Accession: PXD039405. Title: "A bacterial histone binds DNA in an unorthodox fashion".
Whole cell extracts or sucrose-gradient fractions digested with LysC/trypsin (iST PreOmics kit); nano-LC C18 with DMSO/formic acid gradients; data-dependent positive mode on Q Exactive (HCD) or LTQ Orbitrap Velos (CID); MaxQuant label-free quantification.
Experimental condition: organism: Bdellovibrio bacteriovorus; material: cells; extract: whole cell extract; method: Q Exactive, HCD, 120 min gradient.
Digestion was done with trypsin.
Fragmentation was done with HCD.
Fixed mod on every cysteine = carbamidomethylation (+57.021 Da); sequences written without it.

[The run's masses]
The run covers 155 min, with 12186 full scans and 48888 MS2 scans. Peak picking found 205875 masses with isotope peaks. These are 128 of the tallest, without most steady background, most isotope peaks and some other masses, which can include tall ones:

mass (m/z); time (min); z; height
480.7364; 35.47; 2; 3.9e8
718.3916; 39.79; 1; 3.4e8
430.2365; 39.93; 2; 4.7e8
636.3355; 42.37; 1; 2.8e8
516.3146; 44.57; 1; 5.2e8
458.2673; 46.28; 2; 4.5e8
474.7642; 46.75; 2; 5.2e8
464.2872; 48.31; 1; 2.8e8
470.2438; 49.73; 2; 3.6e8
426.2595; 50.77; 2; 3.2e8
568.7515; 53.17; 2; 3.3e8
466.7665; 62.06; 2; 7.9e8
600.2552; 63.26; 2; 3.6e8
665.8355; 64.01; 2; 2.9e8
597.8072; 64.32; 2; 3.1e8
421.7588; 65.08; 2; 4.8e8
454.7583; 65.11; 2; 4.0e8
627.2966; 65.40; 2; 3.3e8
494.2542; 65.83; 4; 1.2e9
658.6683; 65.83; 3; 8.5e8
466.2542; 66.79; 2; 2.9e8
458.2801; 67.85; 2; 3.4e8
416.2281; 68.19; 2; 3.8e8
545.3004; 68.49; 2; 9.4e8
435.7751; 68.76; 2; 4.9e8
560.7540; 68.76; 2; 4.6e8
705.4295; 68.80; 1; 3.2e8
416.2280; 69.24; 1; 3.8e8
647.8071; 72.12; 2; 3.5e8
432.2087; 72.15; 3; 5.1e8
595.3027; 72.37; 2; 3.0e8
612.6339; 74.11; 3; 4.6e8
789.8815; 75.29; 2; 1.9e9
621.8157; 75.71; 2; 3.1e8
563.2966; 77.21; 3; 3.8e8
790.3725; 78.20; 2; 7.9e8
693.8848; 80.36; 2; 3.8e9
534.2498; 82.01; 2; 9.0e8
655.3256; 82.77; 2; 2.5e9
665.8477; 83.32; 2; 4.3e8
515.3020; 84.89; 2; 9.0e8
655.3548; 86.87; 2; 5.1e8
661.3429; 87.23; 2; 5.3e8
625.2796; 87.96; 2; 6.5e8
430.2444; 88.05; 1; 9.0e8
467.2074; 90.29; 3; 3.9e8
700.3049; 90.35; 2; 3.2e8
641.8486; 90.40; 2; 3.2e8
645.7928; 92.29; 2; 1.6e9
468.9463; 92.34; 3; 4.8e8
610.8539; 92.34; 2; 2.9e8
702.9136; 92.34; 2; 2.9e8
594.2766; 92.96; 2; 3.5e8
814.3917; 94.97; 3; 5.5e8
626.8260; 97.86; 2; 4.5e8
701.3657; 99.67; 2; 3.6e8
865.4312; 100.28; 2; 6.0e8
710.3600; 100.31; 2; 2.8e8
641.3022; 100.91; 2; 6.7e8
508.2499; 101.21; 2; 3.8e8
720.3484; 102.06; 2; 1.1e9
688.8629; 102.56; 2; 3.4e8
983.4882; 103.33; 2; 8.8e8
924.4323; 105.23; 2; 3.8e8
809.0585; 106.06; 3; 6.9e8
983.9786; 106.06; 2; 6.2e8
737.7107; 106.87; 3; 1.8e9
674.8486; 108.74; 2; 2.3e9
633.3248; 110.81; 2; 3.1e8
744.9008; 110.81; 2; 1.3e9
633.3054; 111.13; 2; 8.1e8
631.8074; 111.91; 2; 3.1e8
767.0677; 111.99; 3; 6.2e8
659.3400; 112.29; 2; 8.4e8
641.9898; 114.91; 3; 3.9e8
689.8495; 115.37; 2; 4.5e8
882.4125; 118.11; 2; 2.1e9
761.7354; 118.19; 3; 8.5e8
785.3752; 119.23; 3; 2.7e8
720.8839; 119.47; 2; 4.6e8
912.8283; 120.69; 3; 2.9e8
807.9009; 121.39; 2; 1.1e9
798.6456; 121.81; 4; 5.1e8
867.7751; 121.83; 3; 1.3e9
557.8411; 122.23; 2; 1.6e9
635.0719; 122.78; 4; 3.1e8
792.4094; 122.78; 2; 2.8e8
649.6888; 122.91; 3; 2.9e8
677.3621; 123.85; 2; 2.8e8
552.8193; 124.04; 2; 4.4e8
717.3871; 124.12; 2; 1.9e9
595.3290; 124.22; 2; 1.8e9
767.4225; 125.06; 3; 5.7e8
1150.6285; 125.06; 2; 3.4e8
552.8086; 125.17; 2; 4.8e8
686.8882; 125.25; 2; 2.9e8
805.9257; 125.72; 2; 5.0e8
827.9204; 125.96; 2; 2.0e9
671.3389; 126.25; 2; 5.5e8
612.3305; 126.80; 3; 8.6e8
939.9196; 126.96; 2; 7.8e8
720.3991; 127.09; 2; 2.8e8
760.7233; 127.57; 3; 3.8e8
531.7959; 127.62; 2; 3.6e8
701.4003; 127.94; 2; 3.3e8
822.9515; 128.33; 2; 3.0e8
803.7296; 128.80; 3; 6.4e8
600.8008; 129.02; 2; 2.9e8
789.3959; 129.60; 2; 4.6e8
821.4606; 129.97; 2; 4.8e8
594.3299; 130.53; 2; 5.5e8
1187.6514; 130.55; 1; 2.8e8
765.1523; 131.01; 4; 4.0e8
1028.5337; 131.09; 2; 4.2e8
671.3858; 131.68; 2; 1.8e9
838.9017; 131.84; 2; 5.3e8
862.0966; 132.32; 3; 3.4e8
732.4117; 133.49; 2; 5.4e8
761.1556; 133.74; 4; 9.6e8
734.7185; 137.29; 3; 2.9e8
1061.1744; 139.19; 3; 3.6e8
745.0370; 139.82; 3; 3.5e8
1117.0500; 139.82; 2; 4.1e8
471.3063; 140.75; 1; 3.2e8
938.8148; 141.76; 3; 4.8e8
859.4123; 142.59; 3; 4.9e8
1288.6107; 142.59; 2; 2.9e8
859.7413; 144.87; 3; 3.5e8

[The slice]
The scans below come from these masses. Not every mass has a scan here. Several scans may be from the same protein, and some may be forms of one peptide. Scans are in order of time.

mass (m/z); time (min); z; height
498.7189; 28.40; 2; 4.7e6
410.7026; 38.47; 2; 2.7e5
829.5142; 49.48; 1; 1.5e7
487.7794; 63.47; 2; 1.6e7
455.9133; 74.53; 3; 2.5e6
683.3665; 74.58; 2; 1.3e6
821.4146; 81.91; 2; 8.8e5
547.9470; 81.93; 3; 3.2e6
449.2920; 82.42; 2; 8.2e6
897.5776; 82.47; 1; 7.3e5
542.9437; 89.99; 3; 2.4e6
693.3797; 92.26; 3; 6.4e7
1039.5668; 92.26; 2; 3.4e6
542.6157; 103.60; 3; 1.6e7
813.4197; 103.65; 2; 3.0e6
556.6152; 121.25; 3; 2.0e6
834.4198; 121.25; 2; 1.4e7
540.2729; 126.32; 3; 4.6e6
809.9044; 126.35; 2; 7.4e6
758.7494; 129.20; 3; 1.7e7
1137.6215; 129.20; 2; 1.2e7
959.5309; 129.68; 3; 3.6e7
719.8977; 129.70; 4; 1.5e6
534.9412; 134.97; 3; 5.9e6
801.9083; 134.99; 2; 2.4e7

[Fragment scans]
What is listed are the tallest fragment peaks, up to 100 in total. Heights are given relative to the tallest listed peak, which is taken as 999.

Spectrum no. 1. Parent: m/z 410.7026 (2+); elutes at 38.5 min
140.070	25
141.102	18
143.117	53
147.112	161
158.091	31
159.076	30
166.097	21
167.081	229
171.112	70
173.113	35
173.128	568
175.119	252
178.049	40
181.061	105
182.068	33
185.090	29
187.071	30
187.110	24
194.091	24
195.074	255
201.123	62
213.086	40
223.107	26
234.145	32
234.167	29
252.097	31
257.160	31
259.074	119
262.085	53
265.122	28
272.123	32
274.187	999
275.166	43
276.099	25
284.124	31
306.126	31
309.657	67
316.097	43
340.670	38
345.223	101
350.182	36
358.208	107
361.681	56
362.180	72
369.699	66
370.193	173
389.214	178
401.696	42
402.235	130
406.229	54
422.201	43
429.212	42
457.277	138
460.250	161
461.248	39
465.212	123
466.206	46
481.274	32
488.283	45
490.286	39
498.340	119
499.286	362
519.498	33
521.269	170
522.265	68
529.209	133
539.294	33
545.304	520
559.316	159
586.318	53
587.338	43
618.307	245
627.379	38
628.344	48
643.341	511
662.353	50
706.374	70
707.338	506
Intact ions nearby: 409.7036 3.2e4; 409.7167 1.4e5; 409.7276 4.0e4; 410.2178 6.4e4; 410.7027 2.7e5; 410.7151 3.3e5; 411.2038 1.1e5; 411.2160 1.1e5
Candidates:
1. QM(ox)GVDVR (prob. 99%)
What each peak is: 274.187 y2; 545.304 y5; 175.119 y1; 389.214 y3; 529.209 b5-H2O; 259.074 b2-NH3; 628.344 y6-CH4SO; 488.283 y4; 316.097 b3-NH3; 401.696 precursor-H2O^2+; 272.123 internal GVD; 158.091 y1-NH3; 257.160 y2-NH3; 276.099 b2

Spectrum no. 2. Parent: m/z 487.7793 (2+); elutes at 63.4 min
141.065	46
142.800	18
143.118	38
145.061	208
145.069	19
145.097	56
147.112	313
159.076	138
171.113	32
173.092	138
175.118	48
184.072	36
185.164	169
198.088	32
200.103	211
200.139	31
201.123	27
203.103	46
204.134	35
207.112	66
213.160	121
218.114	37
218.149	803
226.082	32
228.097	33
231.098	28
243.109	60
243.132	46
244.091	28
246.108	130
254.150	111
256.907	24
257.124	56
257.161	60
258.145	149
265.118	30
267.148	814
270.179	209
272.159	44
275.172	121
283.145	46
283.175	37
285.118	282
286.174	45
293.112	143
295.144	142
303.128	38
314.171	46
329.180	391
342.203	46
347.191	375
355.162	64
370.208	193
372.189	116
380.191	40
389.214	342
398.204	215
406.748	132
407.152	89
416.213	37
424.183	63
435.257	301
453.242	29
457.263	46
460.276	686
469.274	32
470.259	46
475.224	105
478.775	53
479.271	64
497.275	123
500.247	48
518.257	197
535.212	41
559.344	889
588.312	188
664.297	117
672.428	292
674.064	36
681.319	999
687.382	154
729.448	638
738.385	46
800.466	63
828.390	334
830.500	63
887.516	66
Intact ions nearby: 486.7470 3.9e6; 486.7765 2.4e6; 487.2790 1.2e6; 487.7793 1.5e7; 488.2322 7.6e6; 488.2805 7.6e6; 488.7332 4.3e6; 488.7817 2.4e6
Candidates:
1. SGTGLVIEAK (prob. 50%)
2. SGTGIVIEAK (prob. 50%)
The I/L forms fit the peaks equally well.
What each peak is for the leading candidate: 559.344 y5; 218.149 y2; 460.276 y4; 729.448 y7; 329.180 y3-H2O; 347.191 y3; 147.112 y1; 435.257 y9-H2O^2+; 672.428 y6; 285.118 b4-H2O; 398.204 b5-H2O; 270.179 internal GLV; 145.061 b2; 185.164 internal LV-CO; 159.076 internal GT; 406.748 y8-H2O^2+; 246.108 b3; 497.275 b6-H2O; 213.160 internal LV; 254.150 internal TGL-H2O; 887.516 y9; 830.500 y8; 478.775 precursor-H2O^2+; 314.171 internal IEA; 243.132 internal IE; 141.065 internal GT-H2O; 342.203 internal VIE; 272.159 internal TGL; 143.118 internal GL-CO; 303.128 b4; 218.114 a3; 416.213 b5; 228.097 b3-H2O; 171.113 internal GL; 200.139 y2-H2O; 201.123 y2-NH3

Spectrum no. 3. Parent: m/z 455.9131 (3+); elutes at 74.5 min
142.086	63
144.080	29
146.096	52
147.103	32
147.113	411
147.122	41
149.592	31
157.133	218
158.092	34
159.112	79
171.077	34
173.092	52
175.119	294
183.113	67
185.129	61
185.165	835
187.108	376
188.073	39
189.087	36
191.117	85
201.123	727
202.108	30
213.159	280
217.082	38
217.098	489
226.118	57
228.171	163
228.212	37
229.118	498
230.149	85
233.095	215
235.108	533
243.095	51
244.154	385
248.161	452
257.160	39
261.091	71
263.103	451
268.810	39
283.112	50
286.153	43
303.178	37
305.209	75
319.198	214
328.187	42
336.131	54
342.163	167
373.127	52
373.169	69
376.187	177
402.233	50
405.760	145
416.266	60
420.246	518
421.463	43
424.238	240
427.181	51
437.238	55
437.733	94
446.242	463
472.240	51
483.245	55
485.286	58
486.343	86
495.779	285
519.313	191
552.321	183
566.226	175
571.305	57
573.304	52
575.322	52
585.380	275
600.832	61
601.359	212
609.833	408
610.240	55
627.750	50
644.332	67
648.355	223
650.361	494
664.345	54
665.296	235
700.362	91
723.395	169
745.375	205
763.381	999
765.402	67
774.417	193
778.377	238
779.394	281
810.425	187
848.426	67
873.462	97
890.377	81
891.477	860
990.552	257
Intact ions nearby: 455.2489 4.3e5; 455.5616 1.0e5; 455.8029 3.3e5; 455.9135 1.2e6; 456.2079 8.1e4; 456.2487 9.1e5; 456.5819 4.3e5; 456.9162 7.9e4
Candidates:
1. FDIVKDEVTATK (prob. 99%)
What each peak is: 763.381 y7; 891.477 y8; 185.165 internal IV-CO; 201.123 internal VT; 235.108 a2; 420.246 y4; 229.118 internal DI; 446.242 y8^2+; 248.161 y2; 263.103 b2; 147.113 y1; 609.833 y11^2+; 495.779 y9^2+; 213.159 internal IV; 990.552 y9; 648.355 y6; 319.198 y3; 745.375 y7-H2O; 519.313 y5; 552.321 y10^2+; 376.187 b3; 228.171 internal VK; 873.462 y8-H2O; 437.733 y8-NH3^2+; 700.362 b6-H2O; 230.149 y2-H2O; 373.169 internal KDE; 183.113 internal VT-H2O; 600.832 y11-H2O^2+; 437.238 y8-H2O^2+; 173.092 internal TA; 472.240 internal VKDE; 402.233 y4-H2O; 328.187 internal DIV

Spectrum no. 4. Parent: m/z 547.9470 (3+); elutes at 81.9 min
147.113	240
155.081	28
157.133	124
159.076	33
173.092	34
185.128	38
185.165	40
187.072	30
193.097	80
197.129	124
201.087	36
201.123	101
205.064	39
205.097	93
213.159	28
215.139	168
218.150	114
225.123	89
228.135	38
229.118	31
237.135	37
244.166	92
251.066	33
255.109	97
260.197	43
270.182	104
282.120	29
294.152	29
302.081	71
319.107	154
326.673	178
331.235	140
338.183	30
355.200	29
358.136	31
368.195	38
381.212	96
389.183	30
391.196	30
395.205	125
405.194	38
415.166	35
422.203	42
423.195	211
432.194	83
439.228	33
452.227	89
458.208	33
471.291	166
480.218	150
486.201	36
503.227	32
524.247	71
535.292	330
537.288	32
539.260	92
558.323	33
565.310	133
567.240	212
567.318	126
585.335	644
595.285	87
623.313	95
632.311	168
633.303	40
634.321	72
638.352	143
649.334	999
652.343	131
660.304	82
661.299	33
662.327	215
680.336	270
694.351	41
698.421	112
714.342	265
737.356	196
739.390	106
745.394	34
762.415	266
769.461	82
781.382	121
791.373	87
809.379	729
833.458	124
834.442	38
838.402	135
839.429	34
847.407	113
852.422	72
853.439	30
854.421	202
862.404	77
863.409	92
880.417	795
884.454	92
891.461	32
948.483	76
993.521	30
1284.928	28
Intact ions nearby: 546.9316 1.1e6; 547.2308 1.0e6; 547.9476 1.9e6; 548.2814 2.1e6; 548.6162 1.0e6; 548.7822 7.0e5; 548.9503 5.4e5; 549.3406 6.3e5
Candidates:
1. ADVHGSLEAINGM(ox)LAK (prob. 99%)
What each peak is: 649.334 y6; 880.417 b9; 809.379 b8; 585.335 y6-CH4SO; 535.292 y5; 680.336 b7; 762.415 y7; 147.113 y1; 662.327 b7-H2O; 423.195 b4; 632.311 y6-NH3; 471.291 y5-CH4SO; 319.107 internal NGM(ox); 480.218 b5; 331.235 y3; 652.343 a7; 395.205 a4; 833.458 y8; 157.133 internal AI-CO; 781.382 a8; 218.150 y2; 698.421 y7-CH4SO; 201.123 y2-NH3; 452.227 a5; 791.373 b8-H2O; 432.194 internal INGM(ox); 769.461 y8-CH4SO; 862.404 b9-H2O; 852.422 a9; 205.064 internal GM(ox); 405.194 b8^2+; 228.135 internal IN; 185.128 internal AI; 237.135 internal VH; 201.087 internal EA; 745.394 y7-NH3; 173.092 internal EA-CO; 159.076 a2; 187.072 b2; 389.183 internal GM(ox)LA; 282.120 internal HGS
Looks chimeric with: ELDTASVSFK (2+, m/z 548.78): 381.212 y3; 567.318 y5; 638.352 y6; 854.421 y8

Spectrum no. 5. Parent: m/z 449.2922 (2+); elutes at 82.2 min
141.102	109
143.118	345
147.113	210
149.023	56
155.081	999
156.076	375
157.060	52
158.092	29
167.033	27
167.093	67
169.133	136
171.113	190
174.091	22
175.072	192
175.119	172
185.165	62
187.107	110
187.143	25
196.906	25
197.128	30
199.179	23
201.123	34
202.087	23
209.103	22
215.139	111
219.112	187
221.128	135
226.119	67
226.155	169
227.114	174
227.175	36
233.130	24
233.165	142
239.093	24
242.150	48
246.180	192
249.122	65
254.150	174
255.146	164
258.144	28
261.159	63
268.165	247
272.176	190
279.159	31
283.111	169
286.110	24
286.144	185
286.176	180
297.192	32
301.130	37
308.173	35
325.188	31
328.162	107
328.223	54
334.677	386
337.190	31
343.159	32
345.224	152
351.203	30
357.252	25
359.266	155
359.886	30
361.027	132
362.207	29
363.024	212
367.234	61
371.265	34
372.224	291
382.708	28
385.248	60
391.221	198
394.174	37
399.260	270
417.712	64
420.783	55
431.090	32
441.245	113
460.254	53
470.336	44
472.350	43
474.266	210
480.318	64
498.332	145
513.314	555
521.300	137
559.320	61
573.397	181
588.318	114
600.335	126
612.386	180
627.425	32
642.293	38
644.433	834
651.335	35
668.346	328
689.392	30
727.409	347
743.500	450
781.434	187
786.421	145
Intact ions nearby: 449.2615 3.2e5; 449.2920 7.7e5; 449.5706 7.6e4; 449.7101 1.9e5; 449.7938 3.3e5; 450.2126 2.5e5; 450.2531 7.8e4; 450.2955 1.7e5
Candidates:
1. GPVATLLVK (prob. 99%)
What each peak is: 155.081 b2; 644.433 y6; 743.500 y7; 399.260 internal ATLL; 268.165 internal PVA; 147.113 y1; 246.180 y2; 573.397 y5; 286.176 internal ATL; 254.150 b3; 226.155 a3; 359.266 y3; 420.783 y8^2+; 328.223 internal TLL; 472.350 y4; 297.192 a4; 325.188 b4

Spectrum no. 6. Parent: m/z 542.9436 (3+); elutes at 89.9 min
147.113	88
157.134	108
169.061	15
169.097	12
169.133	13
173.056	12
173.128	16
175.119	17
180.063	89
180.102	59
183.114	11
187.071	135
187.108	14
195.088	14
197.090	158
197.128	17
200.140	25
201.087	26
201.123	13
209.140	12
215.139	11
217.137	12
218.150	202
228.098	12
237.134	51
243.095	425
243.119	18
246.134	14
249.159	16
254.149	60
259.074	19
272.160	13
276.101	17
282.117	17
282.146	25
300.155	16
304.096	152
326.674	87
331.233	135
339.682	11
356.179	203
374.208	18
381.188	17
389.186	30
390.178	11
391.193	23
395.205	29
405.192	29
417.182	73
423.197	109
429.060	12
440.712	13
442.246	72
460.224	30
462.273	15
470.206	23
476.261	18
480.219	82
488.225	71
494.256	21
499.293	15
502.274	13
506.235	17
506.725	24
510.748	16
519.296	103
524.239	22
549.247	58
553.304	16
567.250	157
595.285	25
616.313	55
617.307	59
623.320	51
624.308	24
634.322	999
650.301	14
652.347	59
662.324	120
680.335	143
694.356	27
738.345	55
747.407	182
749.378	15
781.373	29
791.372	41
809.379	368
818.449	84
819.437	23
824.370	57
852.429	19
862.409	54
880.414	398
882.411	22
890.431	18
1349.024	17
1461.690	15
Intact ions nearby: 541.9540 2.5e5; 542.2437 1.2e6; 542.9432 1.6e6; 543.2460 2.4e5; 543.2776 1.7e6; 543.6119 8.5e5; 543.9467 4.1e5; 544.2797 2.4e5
Relative to scan 4, this peptide measures about 15.01 Da lighter. Recurring here: that scan's b5, b7, b8, b8^2+, b9, y1, y2 and y3. Shifted by that mass: that scan's y6 to 634.322, y7 to 747.407, y8 to 818.449.
Candidates:
1. ADVHGSLEAIN(deam)GMLAK (prob. 99%)
What each peak is: 634.322 y6; 880.414 b9; 809.379 b8; 218.150 y2; 747.407 y7; 567.250 b6; 304.096 internal N(deam)GM; 680.335 b7; 331.233 y3; 187.071 b2; 662.324 b7-H2O; 423.197 b4; 519.296 y5; 147.113 y1; 818.449 y8; 480.219 b5; 417.182 internal IN(deam)GM; 862.409 b9-H2O; 237.134 internal VH; 791.372 b8-H2O; 405.192 b8^2+; 395.205 a4; 201.087 internal EA; 200.140 y2-H2O; 374.208 y7^2+; 381.188 internal VHGS; 282.117 internal HGS; 300.155 internal AIN(deam); 462.273 y4; 169.061 b2-H2O; 195.088 internal HG; 440.712 b9^2+; 201.123 y2-NH3; 209.140 internal VH-CO; 173.056 internal N(deam)G

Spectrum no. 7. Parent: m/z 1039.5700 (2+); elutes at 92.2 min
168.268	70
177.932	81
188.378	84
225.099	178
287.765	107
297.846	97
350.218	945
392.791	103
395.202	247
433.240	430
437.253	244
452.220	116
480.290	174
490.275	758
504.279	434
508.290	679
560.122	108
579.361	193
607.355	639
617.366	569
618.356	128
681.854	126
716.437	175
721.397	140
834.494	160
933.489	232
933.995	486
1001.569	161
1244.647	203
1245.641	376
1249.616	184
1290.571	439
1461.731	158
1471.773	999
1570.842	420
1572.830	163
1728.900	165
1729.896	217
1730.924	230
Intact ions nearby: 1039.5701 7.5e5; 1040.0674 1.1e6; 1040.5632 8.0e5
Candidates:
1. VIHSAVGGINEGDIVLANTAK (prob. 99%)
What each peak is: 1471.773 y15; 350.218 b3; 490.275 b5-H2O; 508.290 b5; 607.355 b6; 617.366 y6; 933.995 y19^2+ M+1; 504.279 y5; 433.240 y4; 1570.842 y16; 395.202 internal HSAV; 437.253 b4; 933.489 y19^2+; 1729.896 y18 M+1; 1244.647 y12; 579.361 a6; 1249.616 b13; 225.099 internal HS; 716.437 y7; 480.290 a5; 1728.900 y18; 1001.569 y10; 834.494 b9; 721.397 b8; 681.854 b14^2+

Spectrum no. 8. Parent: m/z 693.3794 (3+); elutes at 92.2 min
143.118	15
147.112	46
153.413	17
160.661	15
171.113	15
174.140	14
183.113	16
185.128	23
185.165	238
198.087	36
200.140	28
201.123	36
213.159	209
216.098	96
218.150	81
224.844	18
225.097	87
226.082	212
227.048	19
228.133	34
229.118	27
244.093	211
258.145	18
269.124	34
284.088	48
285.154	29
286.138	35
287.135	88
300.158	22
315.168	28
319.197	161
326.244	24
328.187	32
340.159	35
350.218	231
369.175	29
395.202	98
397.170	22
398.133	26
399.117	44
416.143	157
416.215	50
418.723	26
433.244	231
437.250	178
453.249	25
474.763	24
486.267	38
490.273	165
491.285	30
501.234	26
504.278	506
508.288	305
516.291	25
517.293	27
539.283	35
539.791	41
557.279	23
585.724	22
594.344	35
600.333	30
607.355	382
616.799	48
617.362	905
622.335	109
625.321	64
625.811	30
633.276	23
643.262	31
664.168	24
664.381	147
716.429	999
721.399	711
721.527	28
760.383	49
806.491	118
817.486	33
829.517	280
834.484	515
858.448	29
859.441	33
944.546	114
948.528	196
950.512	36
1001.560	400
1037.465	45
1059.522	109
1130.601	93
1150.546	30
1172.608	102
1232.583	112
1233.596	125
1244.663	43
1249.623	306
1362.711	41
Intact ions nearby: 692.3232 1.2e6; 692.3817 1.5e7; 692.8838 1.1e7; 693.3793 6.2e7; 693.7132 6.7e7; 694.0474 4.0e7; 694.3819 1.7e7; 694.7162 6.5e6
The same neutral mass as scan 7, in a different charge state and at about the same time. Shared peaks include that scan's b9, b13, y4, y5, y6, y7, y10 and y12.
Candidates:
1. VIHSAVGGINEGDIVLANTAK (prob. 99%)
What each peak is: 716.429 y7; 617.362 y6; 721.399 b8; 834.484 b9; 504.278 y5; 1001.560 y10; 607.355 b6; 1249.623 b13; 508.288 b5; 829.517 y8; 185.165 a2; 350.218 b3; 433.244 y4; 226.082 internal NE-H2O; 244.093 internal NE; 213.159 b2; 948.528 b10; 437.250 b4; 490.273 b5-H2O; 319.197 y3; 416.143 internal NEGD; 664.381 b7; 1233.596 b13-NH3 M+1; 806.491 a9; 944.546 y9; 1232.583 b13-NH3; 395.202 internal HSAV; 216.098 internal NT; 1130.601 y11; 287.135 internal ANT; 225.097 internal HS; 218.150 y2; 625.321 b13^2+; 416.215 y4-NH3; 616.799 b13-NH3^2+; 147.112 y1; 1244.663 y12; 1362.711 b14; 486.267 y5-H2O; 201.123 y2-NH3; 198.087 internal NT-H2O; 286.138 internal GDI; 539.283 b11^2+; 269.124 internal ANT-H2O; 228.133 internal IN; 328.187 internal DIV; 600.333 y6-NH3; 285.154 internal GIN; 200.140 y2-H2O; 315.168 internal SAVG; 229.118 internal DI; 474.763 b10^2+; 326.244 internal IVL; 185.128 internal LA; 258.145 internal SAV; 143.118 internal AV-CO; 171.113 internal AV

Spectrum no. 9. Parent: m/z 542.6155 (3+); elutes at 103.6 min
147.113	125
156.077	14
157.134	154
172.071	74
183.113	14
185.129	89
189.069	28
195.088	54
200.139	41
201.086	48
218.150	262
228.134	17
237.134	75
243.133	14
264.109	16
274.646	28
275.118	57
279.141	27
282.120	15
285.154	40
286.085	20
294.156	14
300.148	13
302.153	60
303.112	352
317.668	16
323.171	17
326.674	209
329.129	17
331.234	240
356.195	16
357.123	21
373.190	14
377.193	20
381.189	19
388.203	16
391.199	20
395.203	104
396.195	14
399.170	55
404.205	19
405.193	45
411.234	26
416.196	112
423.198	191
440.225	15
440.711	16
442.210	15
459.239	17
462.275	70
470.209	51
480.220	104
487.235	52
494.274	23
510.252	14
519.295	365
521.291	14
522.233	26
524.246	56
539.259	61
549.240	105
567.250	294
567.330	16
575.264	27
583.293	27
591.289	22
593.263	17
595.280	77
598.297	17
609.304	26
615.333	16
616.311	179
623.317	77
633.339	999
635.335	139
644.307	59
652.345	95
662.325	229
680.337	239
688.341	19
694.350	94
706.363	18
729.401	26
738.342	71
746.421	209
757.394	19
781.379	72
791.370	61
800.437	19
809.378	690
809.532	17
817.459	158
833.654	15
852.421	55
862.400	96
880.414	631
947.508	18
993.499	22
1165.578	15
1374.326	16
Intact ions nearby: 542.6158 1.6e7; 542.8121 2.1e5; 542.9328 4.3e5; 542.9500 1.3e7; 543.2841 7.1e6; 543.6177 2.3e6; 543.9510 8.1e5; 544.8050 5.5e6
Against scan 6, this peptide measures about 0.98 Da lighter. Shared peaks include that scan's b8^2+, b9, b9^2+, y1, y2, y3, y4 and y5. Moved by the same mass: that scan's y6 to 633.339, y7 to 746.421, y8 to 817.459.
Candidates:
1. ADVHGSLEAINGMLAK (prob. 99%)
What each peak is: 633.339 y6; 809.378 b8; 880.414 b9; 519.295 y5; 303.112 internal NGM; 567.250 b6; 218.150 y2; 331.234 y3; 680.337 b7; 662.325 b7-H2O; 746.421 y7; 423.198 b4; 616.311 y6-NH3; 817.459 y8; 157.134 internal AI-CO; 147.113 y1; 416.196 internal INGM; 549.240 b6-H2O; 480.220 b5; 395.203 a4; 862.400 b9-H2O; 652.345 a7; 185.129 internal AI; 237.134 internal VH; 172.071 internal NG; 781.379 a8; 462.275 y4; 539.259 a6; 791.370 b8-H2O; 302.153 internal GML; 852.421 a9; 195.088 internal HG; 201.086 internal EA; 405.193 b8^2+; 200.139 y2-H2O; 285.154 internal ING; 189.069 internal GM; 729.401 y7-NH3; 993.499 b10; 800.437 y8-NH3; 381.189 internal VHGS; 228.134 internal IN; 440.711 b9^2+; 264.109 internal HGS-H2O; 356.195 internal AING; 282.120 internal HGS; 243.133 internal LE; 373.190 internal GMLA; 294.156 internal VHG; 521.291 y10-H2O^2+

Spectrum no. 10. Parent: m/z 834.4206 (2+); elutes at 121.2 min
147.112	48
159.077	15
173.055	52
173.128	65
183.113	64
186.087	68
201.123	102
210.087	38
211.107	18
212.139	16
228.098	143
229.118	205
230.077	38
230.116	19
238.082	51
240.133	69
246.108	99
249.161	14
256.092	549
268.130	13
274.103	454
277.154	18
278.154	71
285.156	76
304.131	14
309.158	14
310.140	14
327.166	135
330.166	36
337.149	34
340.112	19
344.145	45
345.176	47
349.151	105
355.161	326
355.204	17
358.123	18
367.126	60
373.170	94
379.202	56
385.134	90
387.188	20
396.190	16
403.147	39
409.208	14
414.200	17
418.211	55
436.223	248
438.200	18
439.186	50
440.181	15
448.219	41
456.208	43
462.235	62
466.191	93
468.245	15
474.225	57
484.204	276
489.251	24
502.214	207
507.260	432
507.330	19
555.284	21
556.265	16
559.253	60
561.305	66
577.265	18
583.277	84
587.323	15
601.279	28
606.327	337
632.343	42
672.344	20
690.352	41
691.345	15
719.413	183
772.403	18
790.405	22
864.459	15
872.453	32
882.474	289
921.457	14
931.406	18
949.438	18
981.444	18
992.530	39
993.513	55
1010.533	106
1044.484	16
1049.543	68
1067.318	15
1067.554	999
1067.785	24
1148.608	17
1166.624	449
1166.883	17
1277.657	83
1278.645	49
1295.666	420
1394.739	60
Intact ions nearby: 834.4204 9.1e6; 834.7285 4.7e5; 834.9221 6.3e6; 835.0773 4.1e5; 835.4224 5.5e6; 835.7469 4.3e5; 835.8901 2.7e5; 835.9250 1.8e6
Candidates:
1. DGTVEVGQYIVAGTMK (prob. 99%)
What each peak is: 1067.554 y10; 256.092 b3-H2O; 274.103 b3; 1166.624 y11; 507.260 y5; 1295.666 y12; 606.327 y6; 355.161 b4-H2O; 882.474 y8; 484.204 b5-H2O; 436.223 y4; 502.214 b5; 229.118 internal VE; 719.413 y7; 1010.533 y9; 349.151 internal GQY; 201.123 internal TV; 246.108 a3; 373.170 b4; 583.277 b6-H2O; 1277.657 y12-H2O; 285.156 internal VGQ; 278.154 y2; 1049.543 y10-H2O; 186.087 internal GQ; 173.128 internal TV-CO; 183.113 internal TV-H2O; 462.235 internal GQYI; 1394.739 y13; 379.202 y3; 418.211 y4-H2O; 993.513 y9-NH3; 173.055 b2; 1278.645 y12-NH3; 147.112 y1; 345.176 a4; 448.219 internal VGQY; 992.530 y9-H2O; 330.166 internal TVE; 601.279 b6; 489.251 y5-H2O; 387.188 internal GTVE; 230.116 internal AGT; 211.107 internal VE-H2O; 277.154 internal YI; 1148.608 y11-H2O; 414.200 internal EVGQ; 159.077 internal GT; 864.459 y8-H2O; 249.161 internal YI-CO

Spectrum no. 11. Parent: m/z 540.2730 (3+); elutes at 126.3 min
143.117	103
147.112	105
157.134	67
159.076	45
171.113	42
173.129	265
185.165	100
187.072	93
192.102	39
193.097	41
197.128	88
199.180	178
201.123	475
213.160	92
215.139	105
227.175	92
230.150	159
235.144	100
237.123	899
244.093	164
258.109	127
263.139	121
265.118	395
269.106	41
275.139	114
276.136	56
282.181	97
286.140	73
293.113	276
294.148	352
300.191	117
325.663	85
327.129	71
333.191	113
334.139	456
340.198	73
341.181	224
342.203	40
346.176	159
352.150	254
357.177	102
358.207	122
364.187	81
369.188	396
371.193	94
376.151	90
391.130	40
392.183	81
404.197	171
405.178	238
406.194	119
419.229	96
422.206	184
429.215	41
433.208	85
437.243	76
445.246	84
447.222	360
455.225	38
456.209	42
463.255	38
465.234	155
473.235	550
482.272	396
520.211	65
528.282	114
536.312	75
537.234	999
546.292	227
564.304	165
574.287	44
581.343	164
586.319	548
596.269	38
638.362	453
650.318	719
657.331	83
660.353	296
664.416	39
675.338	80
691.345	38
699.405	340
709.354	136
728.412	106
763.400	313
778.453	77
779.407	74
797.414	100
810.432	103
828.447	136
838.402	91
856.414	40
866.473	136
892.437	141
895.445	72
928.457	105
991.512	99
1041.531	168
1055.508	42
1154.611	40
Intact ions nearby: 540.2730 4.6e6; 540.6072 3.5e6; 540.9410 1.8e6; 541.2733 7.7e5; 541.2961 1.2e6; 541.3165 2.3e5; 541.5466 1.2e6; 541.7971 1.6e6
Candidates:
1. TYSIVYELIDQM(ox)K (prob. 99%)
What each peak is: 537.234 y4; 237.123 a2; 650.318 y5; 473.235 y4-CH4SO; 586.319 y5-CH4SO; 334.139 b3-H2O; 265.118 b2; 447.222 b4-H2O; 294.148 y2; 699.405 y6-CH4SO; 763.400 y6; 352.150 b3; 405.178 y3-NH3; 546.292 b5-H2O; 422.206 y3; 404.197 y3-H2O; 564.304 b5; 346.176 internal YSI-H2O; 230.150 y2-CH4SO; 465.234 b4; 892.437 y7; 709.354 b6-H2O; 828.447 y7-CH4SO; 358.207 y3-CH4SO; 406.194 internal YEL; 300.191 internal SIV; 147.112 y1; 357.177 internal IDQ; 991.512 y8-CH4SO; 282.181 internal SIV-H2O; 838.402 b7-H2O; 325.663 y5^2+; 364.187 internal YSI; 392.183 internal VYE; 536.312 a5; 520.211 y4-NH3; 276.136 y2-H2O; 1055.508 y8; 856.414 b7; 342.203 internal LID; 391.130 internal DQM(ox); 463.255 internal YSIV

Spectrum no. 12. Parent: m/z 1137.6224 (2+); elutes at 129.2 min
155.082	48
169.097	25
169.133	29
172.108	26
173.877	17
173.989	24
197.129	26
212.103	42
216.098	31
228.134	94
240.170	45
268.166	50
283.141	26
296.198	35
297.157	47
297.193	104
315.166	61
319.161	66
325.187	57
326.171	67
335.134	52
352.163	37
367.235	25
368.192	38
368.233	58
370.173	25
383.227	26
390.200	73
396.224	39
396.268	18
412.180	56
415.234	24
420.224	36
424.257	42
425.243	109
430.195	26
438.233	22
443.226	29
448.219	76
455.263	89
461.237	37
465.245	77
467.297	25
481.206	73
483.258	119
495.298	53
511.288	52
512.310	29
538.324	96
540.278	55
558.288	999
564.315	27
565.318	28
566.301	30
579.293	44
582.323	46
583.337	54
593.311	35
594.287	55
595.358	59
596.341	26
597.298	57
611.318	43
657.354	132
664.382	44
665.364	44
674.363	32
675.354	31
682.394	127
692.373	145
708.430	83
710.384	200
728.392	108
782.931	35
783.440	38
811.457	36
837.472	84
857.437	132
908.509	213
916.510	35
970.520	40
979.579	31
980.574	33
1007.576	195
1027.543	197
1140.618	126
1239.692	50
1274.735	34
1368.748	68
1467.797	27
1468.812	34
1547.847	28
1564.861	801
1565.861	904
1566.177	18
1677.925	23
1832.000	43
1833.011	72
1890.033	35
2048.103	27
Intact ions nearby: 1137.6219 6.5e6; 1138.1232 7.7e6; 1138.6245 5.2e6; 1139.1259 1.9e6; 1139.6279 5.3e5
Candidates:
1. VQSAGPGIPVEVLGLEAVPAAGDK (prob. 99%)
What each peak is: 558.288 y6; 1565.861 y16 M+1; 1564.861 y16; 710.384 b8; 1027.543 y11; 692.373 b8-H2O; 857.437 y9; 657.354 y7; 1140.618 y12; 728.392 y8; 538.324 internal PVEVL; 228.134 b2; 390.200 y4; 1833.011 y19 M+1; 1368.748 y14; 326.171 internal PVE; 319.161 y3; 315.166 b3; 325.187 internal GPGI; 597.298 b7; 412.180 internal PAAGD; 540.278 b6; 1239.692 y13; 268.166 internal PGI; 155.082 internal GP; 297.157 b3-H2O; 579.293 b7-H2O; 1832.000 y19; 212.103 internal GPG; 970.520 y10; 368.192 b4-H2O; 461.237 y5; 782.931 y16^2+; 916.510 y19^2+; 1468.812 y15 M+1; 216.098 internal QS; 169.133 internal PV-CO; 443.226 b5; 1547.847 y16-NH3; 1467.797 y15; 197.129 internal PV; 283.141 internal AGPG; 169.097 internal PA; 367.235 internal GIPV; 1677.925 y17

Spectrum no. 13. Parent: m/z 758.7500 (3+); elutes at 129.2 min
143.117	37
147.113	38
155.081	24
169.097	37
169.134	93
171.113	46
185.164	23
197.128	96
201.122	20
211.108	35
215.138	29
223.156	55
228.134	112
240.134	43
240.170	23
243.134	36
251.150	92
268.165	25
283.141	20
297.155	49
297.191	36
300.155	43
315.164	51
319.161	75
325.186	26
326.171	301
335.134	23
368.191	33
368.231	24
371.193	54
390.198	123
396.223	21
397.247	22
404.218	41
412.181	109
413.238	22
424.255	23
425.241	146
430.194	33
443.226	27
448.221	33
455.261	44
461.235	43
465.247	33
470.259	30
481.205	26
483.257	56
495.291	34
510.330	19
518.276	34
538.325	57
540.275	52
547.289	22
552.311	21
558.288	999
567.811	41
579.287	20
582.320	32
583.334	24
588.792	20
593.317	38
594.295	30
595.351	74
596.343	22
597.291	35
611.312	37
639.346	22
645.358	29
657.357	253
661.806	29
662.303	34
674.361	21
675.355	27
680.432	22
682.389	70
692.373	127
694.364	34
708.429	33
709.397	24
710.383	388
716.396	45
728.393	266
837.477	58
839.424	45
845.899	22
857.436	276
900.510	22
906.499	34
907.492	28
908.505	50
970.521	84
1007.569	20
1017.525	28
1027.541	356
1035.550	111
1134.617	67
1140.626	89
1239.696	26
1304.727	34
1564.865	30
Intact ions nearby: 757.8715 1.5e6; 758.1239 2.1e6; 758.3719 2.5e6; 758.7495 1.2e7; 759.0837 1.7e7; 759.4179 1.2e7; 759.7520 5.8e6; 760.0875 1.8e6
Same neutral mass as scan 12, in a different charge state and at about the same time. Shared peaks include that scan's y7, y8, y9, y10, y11, y12, y13 and y16.
Candidates:
1. VQSAGPGIPVEVLGLEAVPAAGDK (prob. 99%)
What each peak is: 558.288 y6; 710.383 b8; 1027.541 y11; 326.171 internal PVE; 857.436 y9; 728.393 y8; 657.357 y7; 425.241 internal PVEV; 692.373 b8-H2O; 390.198 y4; 228.134 b2; 1035.550 b11; 412.181 internal PAAGD; 197.128 internal PV; 169.134 internal PV-CO; 1140.626 y12; 970.521 y10; 319.161 y3; 682.389 a8; 1134.617 b12; 538.325 internal PVEVL; 371.193 internal GLEA; 540.275 b6; 315.164 b3; 297.155 b3-H2O; 171.113 internal GI; 839.424 y9-H2O; 300.155 internal GLE; 240.134 internal PAA; 461.235 y5; 147.113 y1; 169.097 internal PA; 143.117 internal GI-CO; 243.134 internal LE; 211.108 b2-NH3; 906.499 b10; 1304.727 b14; 368.191 b4-H2O; 1564.865 y16; 215.138 internal LE-CO; 443.226 b5; 1239.696 y13; 325.186 internal GPGI; 268.165 internal PGI; 155.081 internal GP; 413.238 internal LGLE; 639.346 y7-H2O; 579.287 b7-H2O; 283.141 internal AGPG

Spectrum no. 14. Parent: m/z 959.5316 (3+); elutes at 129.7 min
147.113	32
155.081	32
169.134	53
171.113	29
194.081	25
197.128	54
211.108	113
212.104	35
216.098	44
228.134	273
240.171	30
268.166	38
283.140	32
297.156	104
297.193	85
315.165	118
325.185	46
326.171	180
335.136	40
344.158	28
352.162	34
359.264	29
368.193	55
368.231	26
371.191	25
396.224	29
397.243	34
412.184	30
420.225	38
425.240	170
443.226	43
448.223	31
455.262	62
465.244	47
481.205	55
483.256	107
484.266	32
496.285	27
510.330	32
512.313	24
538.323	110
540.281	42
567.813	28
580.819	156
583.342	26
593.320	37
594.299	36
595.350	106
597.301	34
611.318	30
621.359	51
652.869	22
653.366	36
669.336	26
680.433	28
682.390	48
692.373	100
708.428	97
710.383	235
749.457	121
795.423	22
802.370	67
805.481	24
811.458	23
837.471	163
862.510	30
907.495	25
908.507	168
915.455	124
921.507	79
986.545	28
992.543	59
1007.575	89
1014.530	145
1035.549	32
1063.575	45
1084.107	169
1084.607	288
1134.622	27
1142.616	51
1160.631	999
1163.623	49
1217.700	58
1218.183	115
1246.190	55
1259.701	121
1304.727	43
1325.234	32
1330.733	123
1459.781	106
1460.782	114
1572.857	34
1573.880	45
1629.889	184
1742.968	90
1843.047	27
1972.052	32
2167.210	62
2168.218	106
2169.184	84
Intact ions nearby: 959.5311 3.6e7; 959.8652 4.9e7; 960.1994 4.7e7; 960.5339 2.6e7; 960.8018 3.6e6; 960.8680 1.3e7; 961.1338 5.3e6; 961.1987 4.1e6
Compared with scan 12, this peptide measures about 602.34 Da heavier. The peaks in common include that scan's b2, b3, b5, b6, b7 and b8. Moved by the same mass: that scan's y3 to 921.507 (y8 here), y4 to 992.543 (y9 here), y5 to 1063.575 (y10 here), y6 to 1160.631 (y11 here), y7 to 1259.701 (y12 here).
Candidates:
1. VQSAGPGIPVEVLGLEAVPAAGDKFDIVK (prob. 99%)
What each peak is: 1160.631 y11; 1084.607 y21^2+ M+1; 228.134 b2; 710.383 b8; 1629.889 y16; 326.171 internal PVE; 425.240 internal PVEV; 1084.107 y21^2+; 580.819 y11^2+; 1330.733 y13; 1259.701 y12; 749.457 y6; 315.165 b3; 1460.782 y14 M+1; 211.108 b2-NH3; 538.323 internal PVEVL; 1459.781 y14; 595.350 internal PVEVLG; 2168.218 y21 M+1; 297.156 b3-H2O; 692.373 b8-H2O; 1742.968 y17; 921.507 y8; 2167.210 y21; 992.543 y9; 1217.700 y24^2+; 1246.190 y25^2+; 368.193 b4-H2O; 197.128 internal PV; 169.134 internal PV-CO; 621.359 y5; 1142.616 y11-H2O; 682.390 a8; 325.185 internal GPGI; 1063.575 y10; 216.098 internal QS; 443.226 b5; 1304.727 b14; 540.281 b6; 268.166 internal PGI; 212.104 internal GPG; 597.301 b7; 1572.857 y15; 155.081 internal GP; 1325.234 y27^2+; 1035.549 b11; 147.113 y1; 283.140 internal AGPG; 448.223 internal GDKF; 412.184 internal PAAGD; 171.113 internal GI; 359.264 y3; 344.158 internal QSAG; 1134.622 b12; 371.191 internal GLEA

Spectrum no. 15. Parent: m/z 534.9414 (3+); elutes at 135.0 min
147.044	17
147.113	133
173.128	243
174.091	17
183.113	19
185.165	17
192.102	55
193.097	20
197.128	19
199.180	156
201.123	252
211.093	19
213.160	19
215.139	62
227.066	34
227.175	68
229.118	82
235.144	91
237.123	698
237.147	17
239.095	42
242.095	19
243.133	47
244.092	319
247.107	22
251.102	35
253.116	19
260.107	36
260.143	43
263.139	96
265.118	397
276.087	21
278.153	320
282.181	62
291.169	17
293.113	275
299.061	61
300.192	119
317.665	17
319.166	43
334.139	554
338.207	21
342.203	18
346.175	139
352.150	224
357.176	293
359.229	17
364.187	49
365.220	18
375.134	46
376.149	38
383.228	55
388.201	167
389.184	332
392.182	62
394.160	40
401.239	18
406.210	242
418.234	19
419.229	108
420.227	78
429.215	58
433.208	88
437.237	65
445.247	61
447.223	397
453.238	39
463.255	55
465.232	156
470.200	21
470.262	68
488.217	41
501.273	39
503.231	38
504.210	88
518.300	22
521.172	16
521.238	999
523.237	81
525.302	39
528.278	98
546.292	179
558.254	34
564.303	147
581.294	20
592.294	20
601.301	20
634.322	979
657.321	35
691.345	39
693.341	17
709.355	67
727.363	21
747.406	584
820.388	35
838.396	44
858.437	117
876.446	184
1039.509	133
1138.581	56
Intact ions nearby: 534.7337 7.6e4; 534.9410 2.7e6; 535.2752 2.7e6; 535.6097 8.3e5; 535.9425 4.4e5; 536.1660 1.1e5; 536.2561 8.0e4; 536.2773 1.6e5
Relative to scan 11, the neutral mass is about 15.99 Da lighter. Recurring here: that scan's b2, b3, b4, b5 and y1. Shifted by that mass, divided by the ion's charge: scan 11's y2 to 278.153, y3 to 406.210, y4 to 521.238, y5 to 634.322, y5^2+ to 317.665.
Candidates:
1. TYSIVYELIDQMK (prob. 99%)
What each peak is: 521.238 y4; 634.322 y5; 237.123 a2; 747.406 y6; 334.139 b3-H2O; 265.118 b2; 447.223 b4-H2O; 389.184 y3-NH3; 278.153 y2; 244.092 internal DQ; 357.176 internal IDQ; 293.113 internal YE; 201.123 internal SI; 173.128 internal SI-CO; 406.210 y3; 352.150 b3; 876.446 y7; 546.292 b5-H2O; 388.201 y3-H2O; 465.232 b4; 199.180 internal LI-CO; 564.303 b5; 346.175 internal YSI-H2O; 147.113 y1; 1039.509 y8; 300.192 internal SIV; 858.437 y7-H2O; 263.139 internal VY; 235.144 internal VY-CO; 504.210 y4-NH3; 229.118 internal ID; 227.175 internal LI; 470.262 internal LIDQ; 709.355 b6-H2O; 437.237 a4; 215.139 internal EL-CO; 392.182 internal VYE; 282.181 internal SIV-H2O; 1138.581 y9; 463.255 internal YSIV; 364.187 internal YSI; 243.133 internal EL; 375.134 internal DQM; 838.396 b7-H2O; 260.143 y2-H2O; 488.217 internal IDQM; 503.231 y4-H2O; 260.107 internal QM; 251.102 internal YS; 247.107 b2-H2O; 727.363 b6; 183.113 internal SI-H2O; 213.160 internal IV; 342.203 internal LID; 317.665 y5^2+; 185.165 internal IV-CO

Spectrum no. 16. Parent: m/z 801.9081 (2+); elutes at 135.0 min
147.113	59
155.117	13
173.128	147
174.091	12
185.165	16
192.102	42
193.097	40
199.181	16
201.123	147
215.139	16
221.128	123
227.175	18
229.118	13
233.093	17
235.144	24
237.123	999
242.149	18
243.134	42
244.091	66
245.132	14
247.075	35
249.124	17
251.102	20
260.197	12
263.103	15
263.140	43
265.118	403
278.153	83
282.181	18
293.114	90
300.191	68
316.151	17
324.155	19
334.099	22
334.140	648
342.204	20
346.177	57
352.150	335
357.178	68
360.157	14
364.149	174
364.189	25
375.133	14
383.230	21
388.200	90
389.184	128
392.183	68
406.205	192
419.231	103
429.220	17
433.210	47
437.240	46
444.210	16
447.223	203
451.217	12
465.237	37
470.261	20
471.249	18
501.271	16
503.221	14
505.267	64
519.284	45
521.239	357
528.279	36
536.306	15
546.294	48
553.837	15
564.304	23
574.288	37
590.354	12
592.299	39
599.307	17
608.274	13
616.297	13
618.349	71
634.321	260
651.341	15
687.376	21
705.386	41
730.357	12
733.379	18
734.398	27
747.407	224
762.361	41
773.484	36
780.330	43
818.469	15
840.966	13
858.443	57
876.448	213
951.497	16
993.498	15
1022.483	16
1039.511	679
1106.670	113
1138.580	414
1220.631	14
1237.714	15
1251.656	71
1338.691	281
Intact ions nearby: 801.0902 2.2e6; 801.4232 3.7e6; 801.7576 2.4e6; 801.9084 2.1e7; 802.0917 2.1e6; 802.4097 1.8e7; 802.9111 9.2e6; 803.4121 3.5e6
Same neutral mass as scan 15, at another charge and at about the same time. Recurring here: scan 15's y1, y2, y4, y5, y6, y7, y8 and y9.
Candidates:
1. TYSIVYELIDQMK (prob. 99%)
What each peak is: 237.123 a2; 1039.511 y8; 334.140 b3-H2O; 1138.580 y9; 265.118 b2; 521.239 y4; 352.150 b3; 1338.691 y11; 634.321 y5; 747.407 y6; 876.448 y7; 447.223 b4-H2O; 173.128 internal SI-CO; 201.123 internal SI; 389.184 y3-NH3; 293.114 internal YE; 388.200 y3-H2O; 278.153 y2; 1251.656 y10; 357.178 internal IDQ; 300.191 internal SIV; 392.183 internal VYE; 244.091 internal DQ; 505.267 internal IVYE; 147.113 y1; 858.443 y7-H2O; 346.177 internal YSI-H2O; 546.294 b5-H2O; 437.240 a4; 519.284 internal YELI; 263.140 internal VY; 243.134 internal EL; 465.237 b4; 364.189 internal YSI; 235.144 internal VY-CO; 564.304 b5; 470.261 internal LIDQ; 251.102 internal YS; 342.204 internal LID; 324.155 a3; 282.181 internal SIV-H2O; 227.175 internal LI; 233.093 internal YS-H2O; 199.181 internal LI-CO; 215.139 internal EL-CO; 1022.483 y8-NH3; 536.306 a5; 375.133 internal DQM; 229.118 internal ID

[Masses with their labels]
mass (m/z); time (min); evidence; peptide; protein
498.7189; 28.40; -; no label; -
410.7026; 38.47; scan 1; QM(ox)GVDVR; infB
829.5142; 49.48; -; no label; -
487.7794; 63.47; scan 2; SGTGLVIEAK (I or L uncertain); infB
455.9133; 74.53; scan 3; FDIVKDEVTATK; infB
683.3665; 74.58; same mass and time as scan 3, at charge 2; FDIVKDEVTATK; infB
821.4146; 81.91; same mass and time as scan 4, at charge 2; ADVHGSLEAINGM(ox)LAK; infB
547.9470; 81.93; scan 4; ADVHGSLEAINGM(ox)LAK; infB
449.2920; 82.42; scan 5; GPVATLLVK; infB
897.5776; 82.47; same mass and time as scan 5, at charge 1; GPVATLLVK; infB
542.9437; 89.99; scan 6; ADVHGSLEAIN(deam)GMLAK; infB
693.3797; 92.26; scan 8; VIHSAVGGINEGDIVLANTAK; infB
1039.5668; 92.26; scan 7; VIHSAVGGINEGDIVLANTAK; infB
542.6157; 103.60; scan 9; ADVHGSLEAINGMLAK; infB
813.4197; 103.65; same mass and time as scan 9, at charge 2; ADVHGSLEAINGMLAK; infB
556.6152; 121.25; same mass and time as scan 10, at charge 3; DGTVEVGQYIVAGTMK; infB
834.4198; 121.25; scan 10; DGTVEVGQYIVAGTMK; infB
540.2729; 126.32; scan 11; TYSIVYELIDQM(ox)K; infB
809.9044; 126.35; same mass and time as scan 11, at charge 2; TYSIVYELIDQM(ox)K; infB
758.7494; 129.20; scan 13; VQSAGPGIPVEVLGLEAVPAAGDK; infB
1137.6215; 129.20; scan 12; VQSAGPGIPVEVLGLEAVPAAGDK; infB
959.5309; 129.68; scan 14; VQSAGPGIPVEVLGLEAVPAAGDKFDIVK; infB
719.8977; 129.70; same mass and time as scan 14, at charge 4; VQSAGPGIPVEVLGLEAVPAAGDKFDIVK; infB
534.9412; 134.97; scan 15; TYSIVYELIDQMK; infB
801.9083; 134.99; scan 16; TYSIVYELIDQMK; infB

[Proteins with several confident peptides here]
- Scans 1, 2, 3, 4, 5, 6, 7, 8, 9, 10, 11, 12, 13, 14, 15 and 16: 10 peptides of Translation initiation factor IF-2 (infB, Q6MMS6). These scans cover residues 645-654, 660-684, 698-733, 776-791, 801-821 and 841-860 of its 975 residues.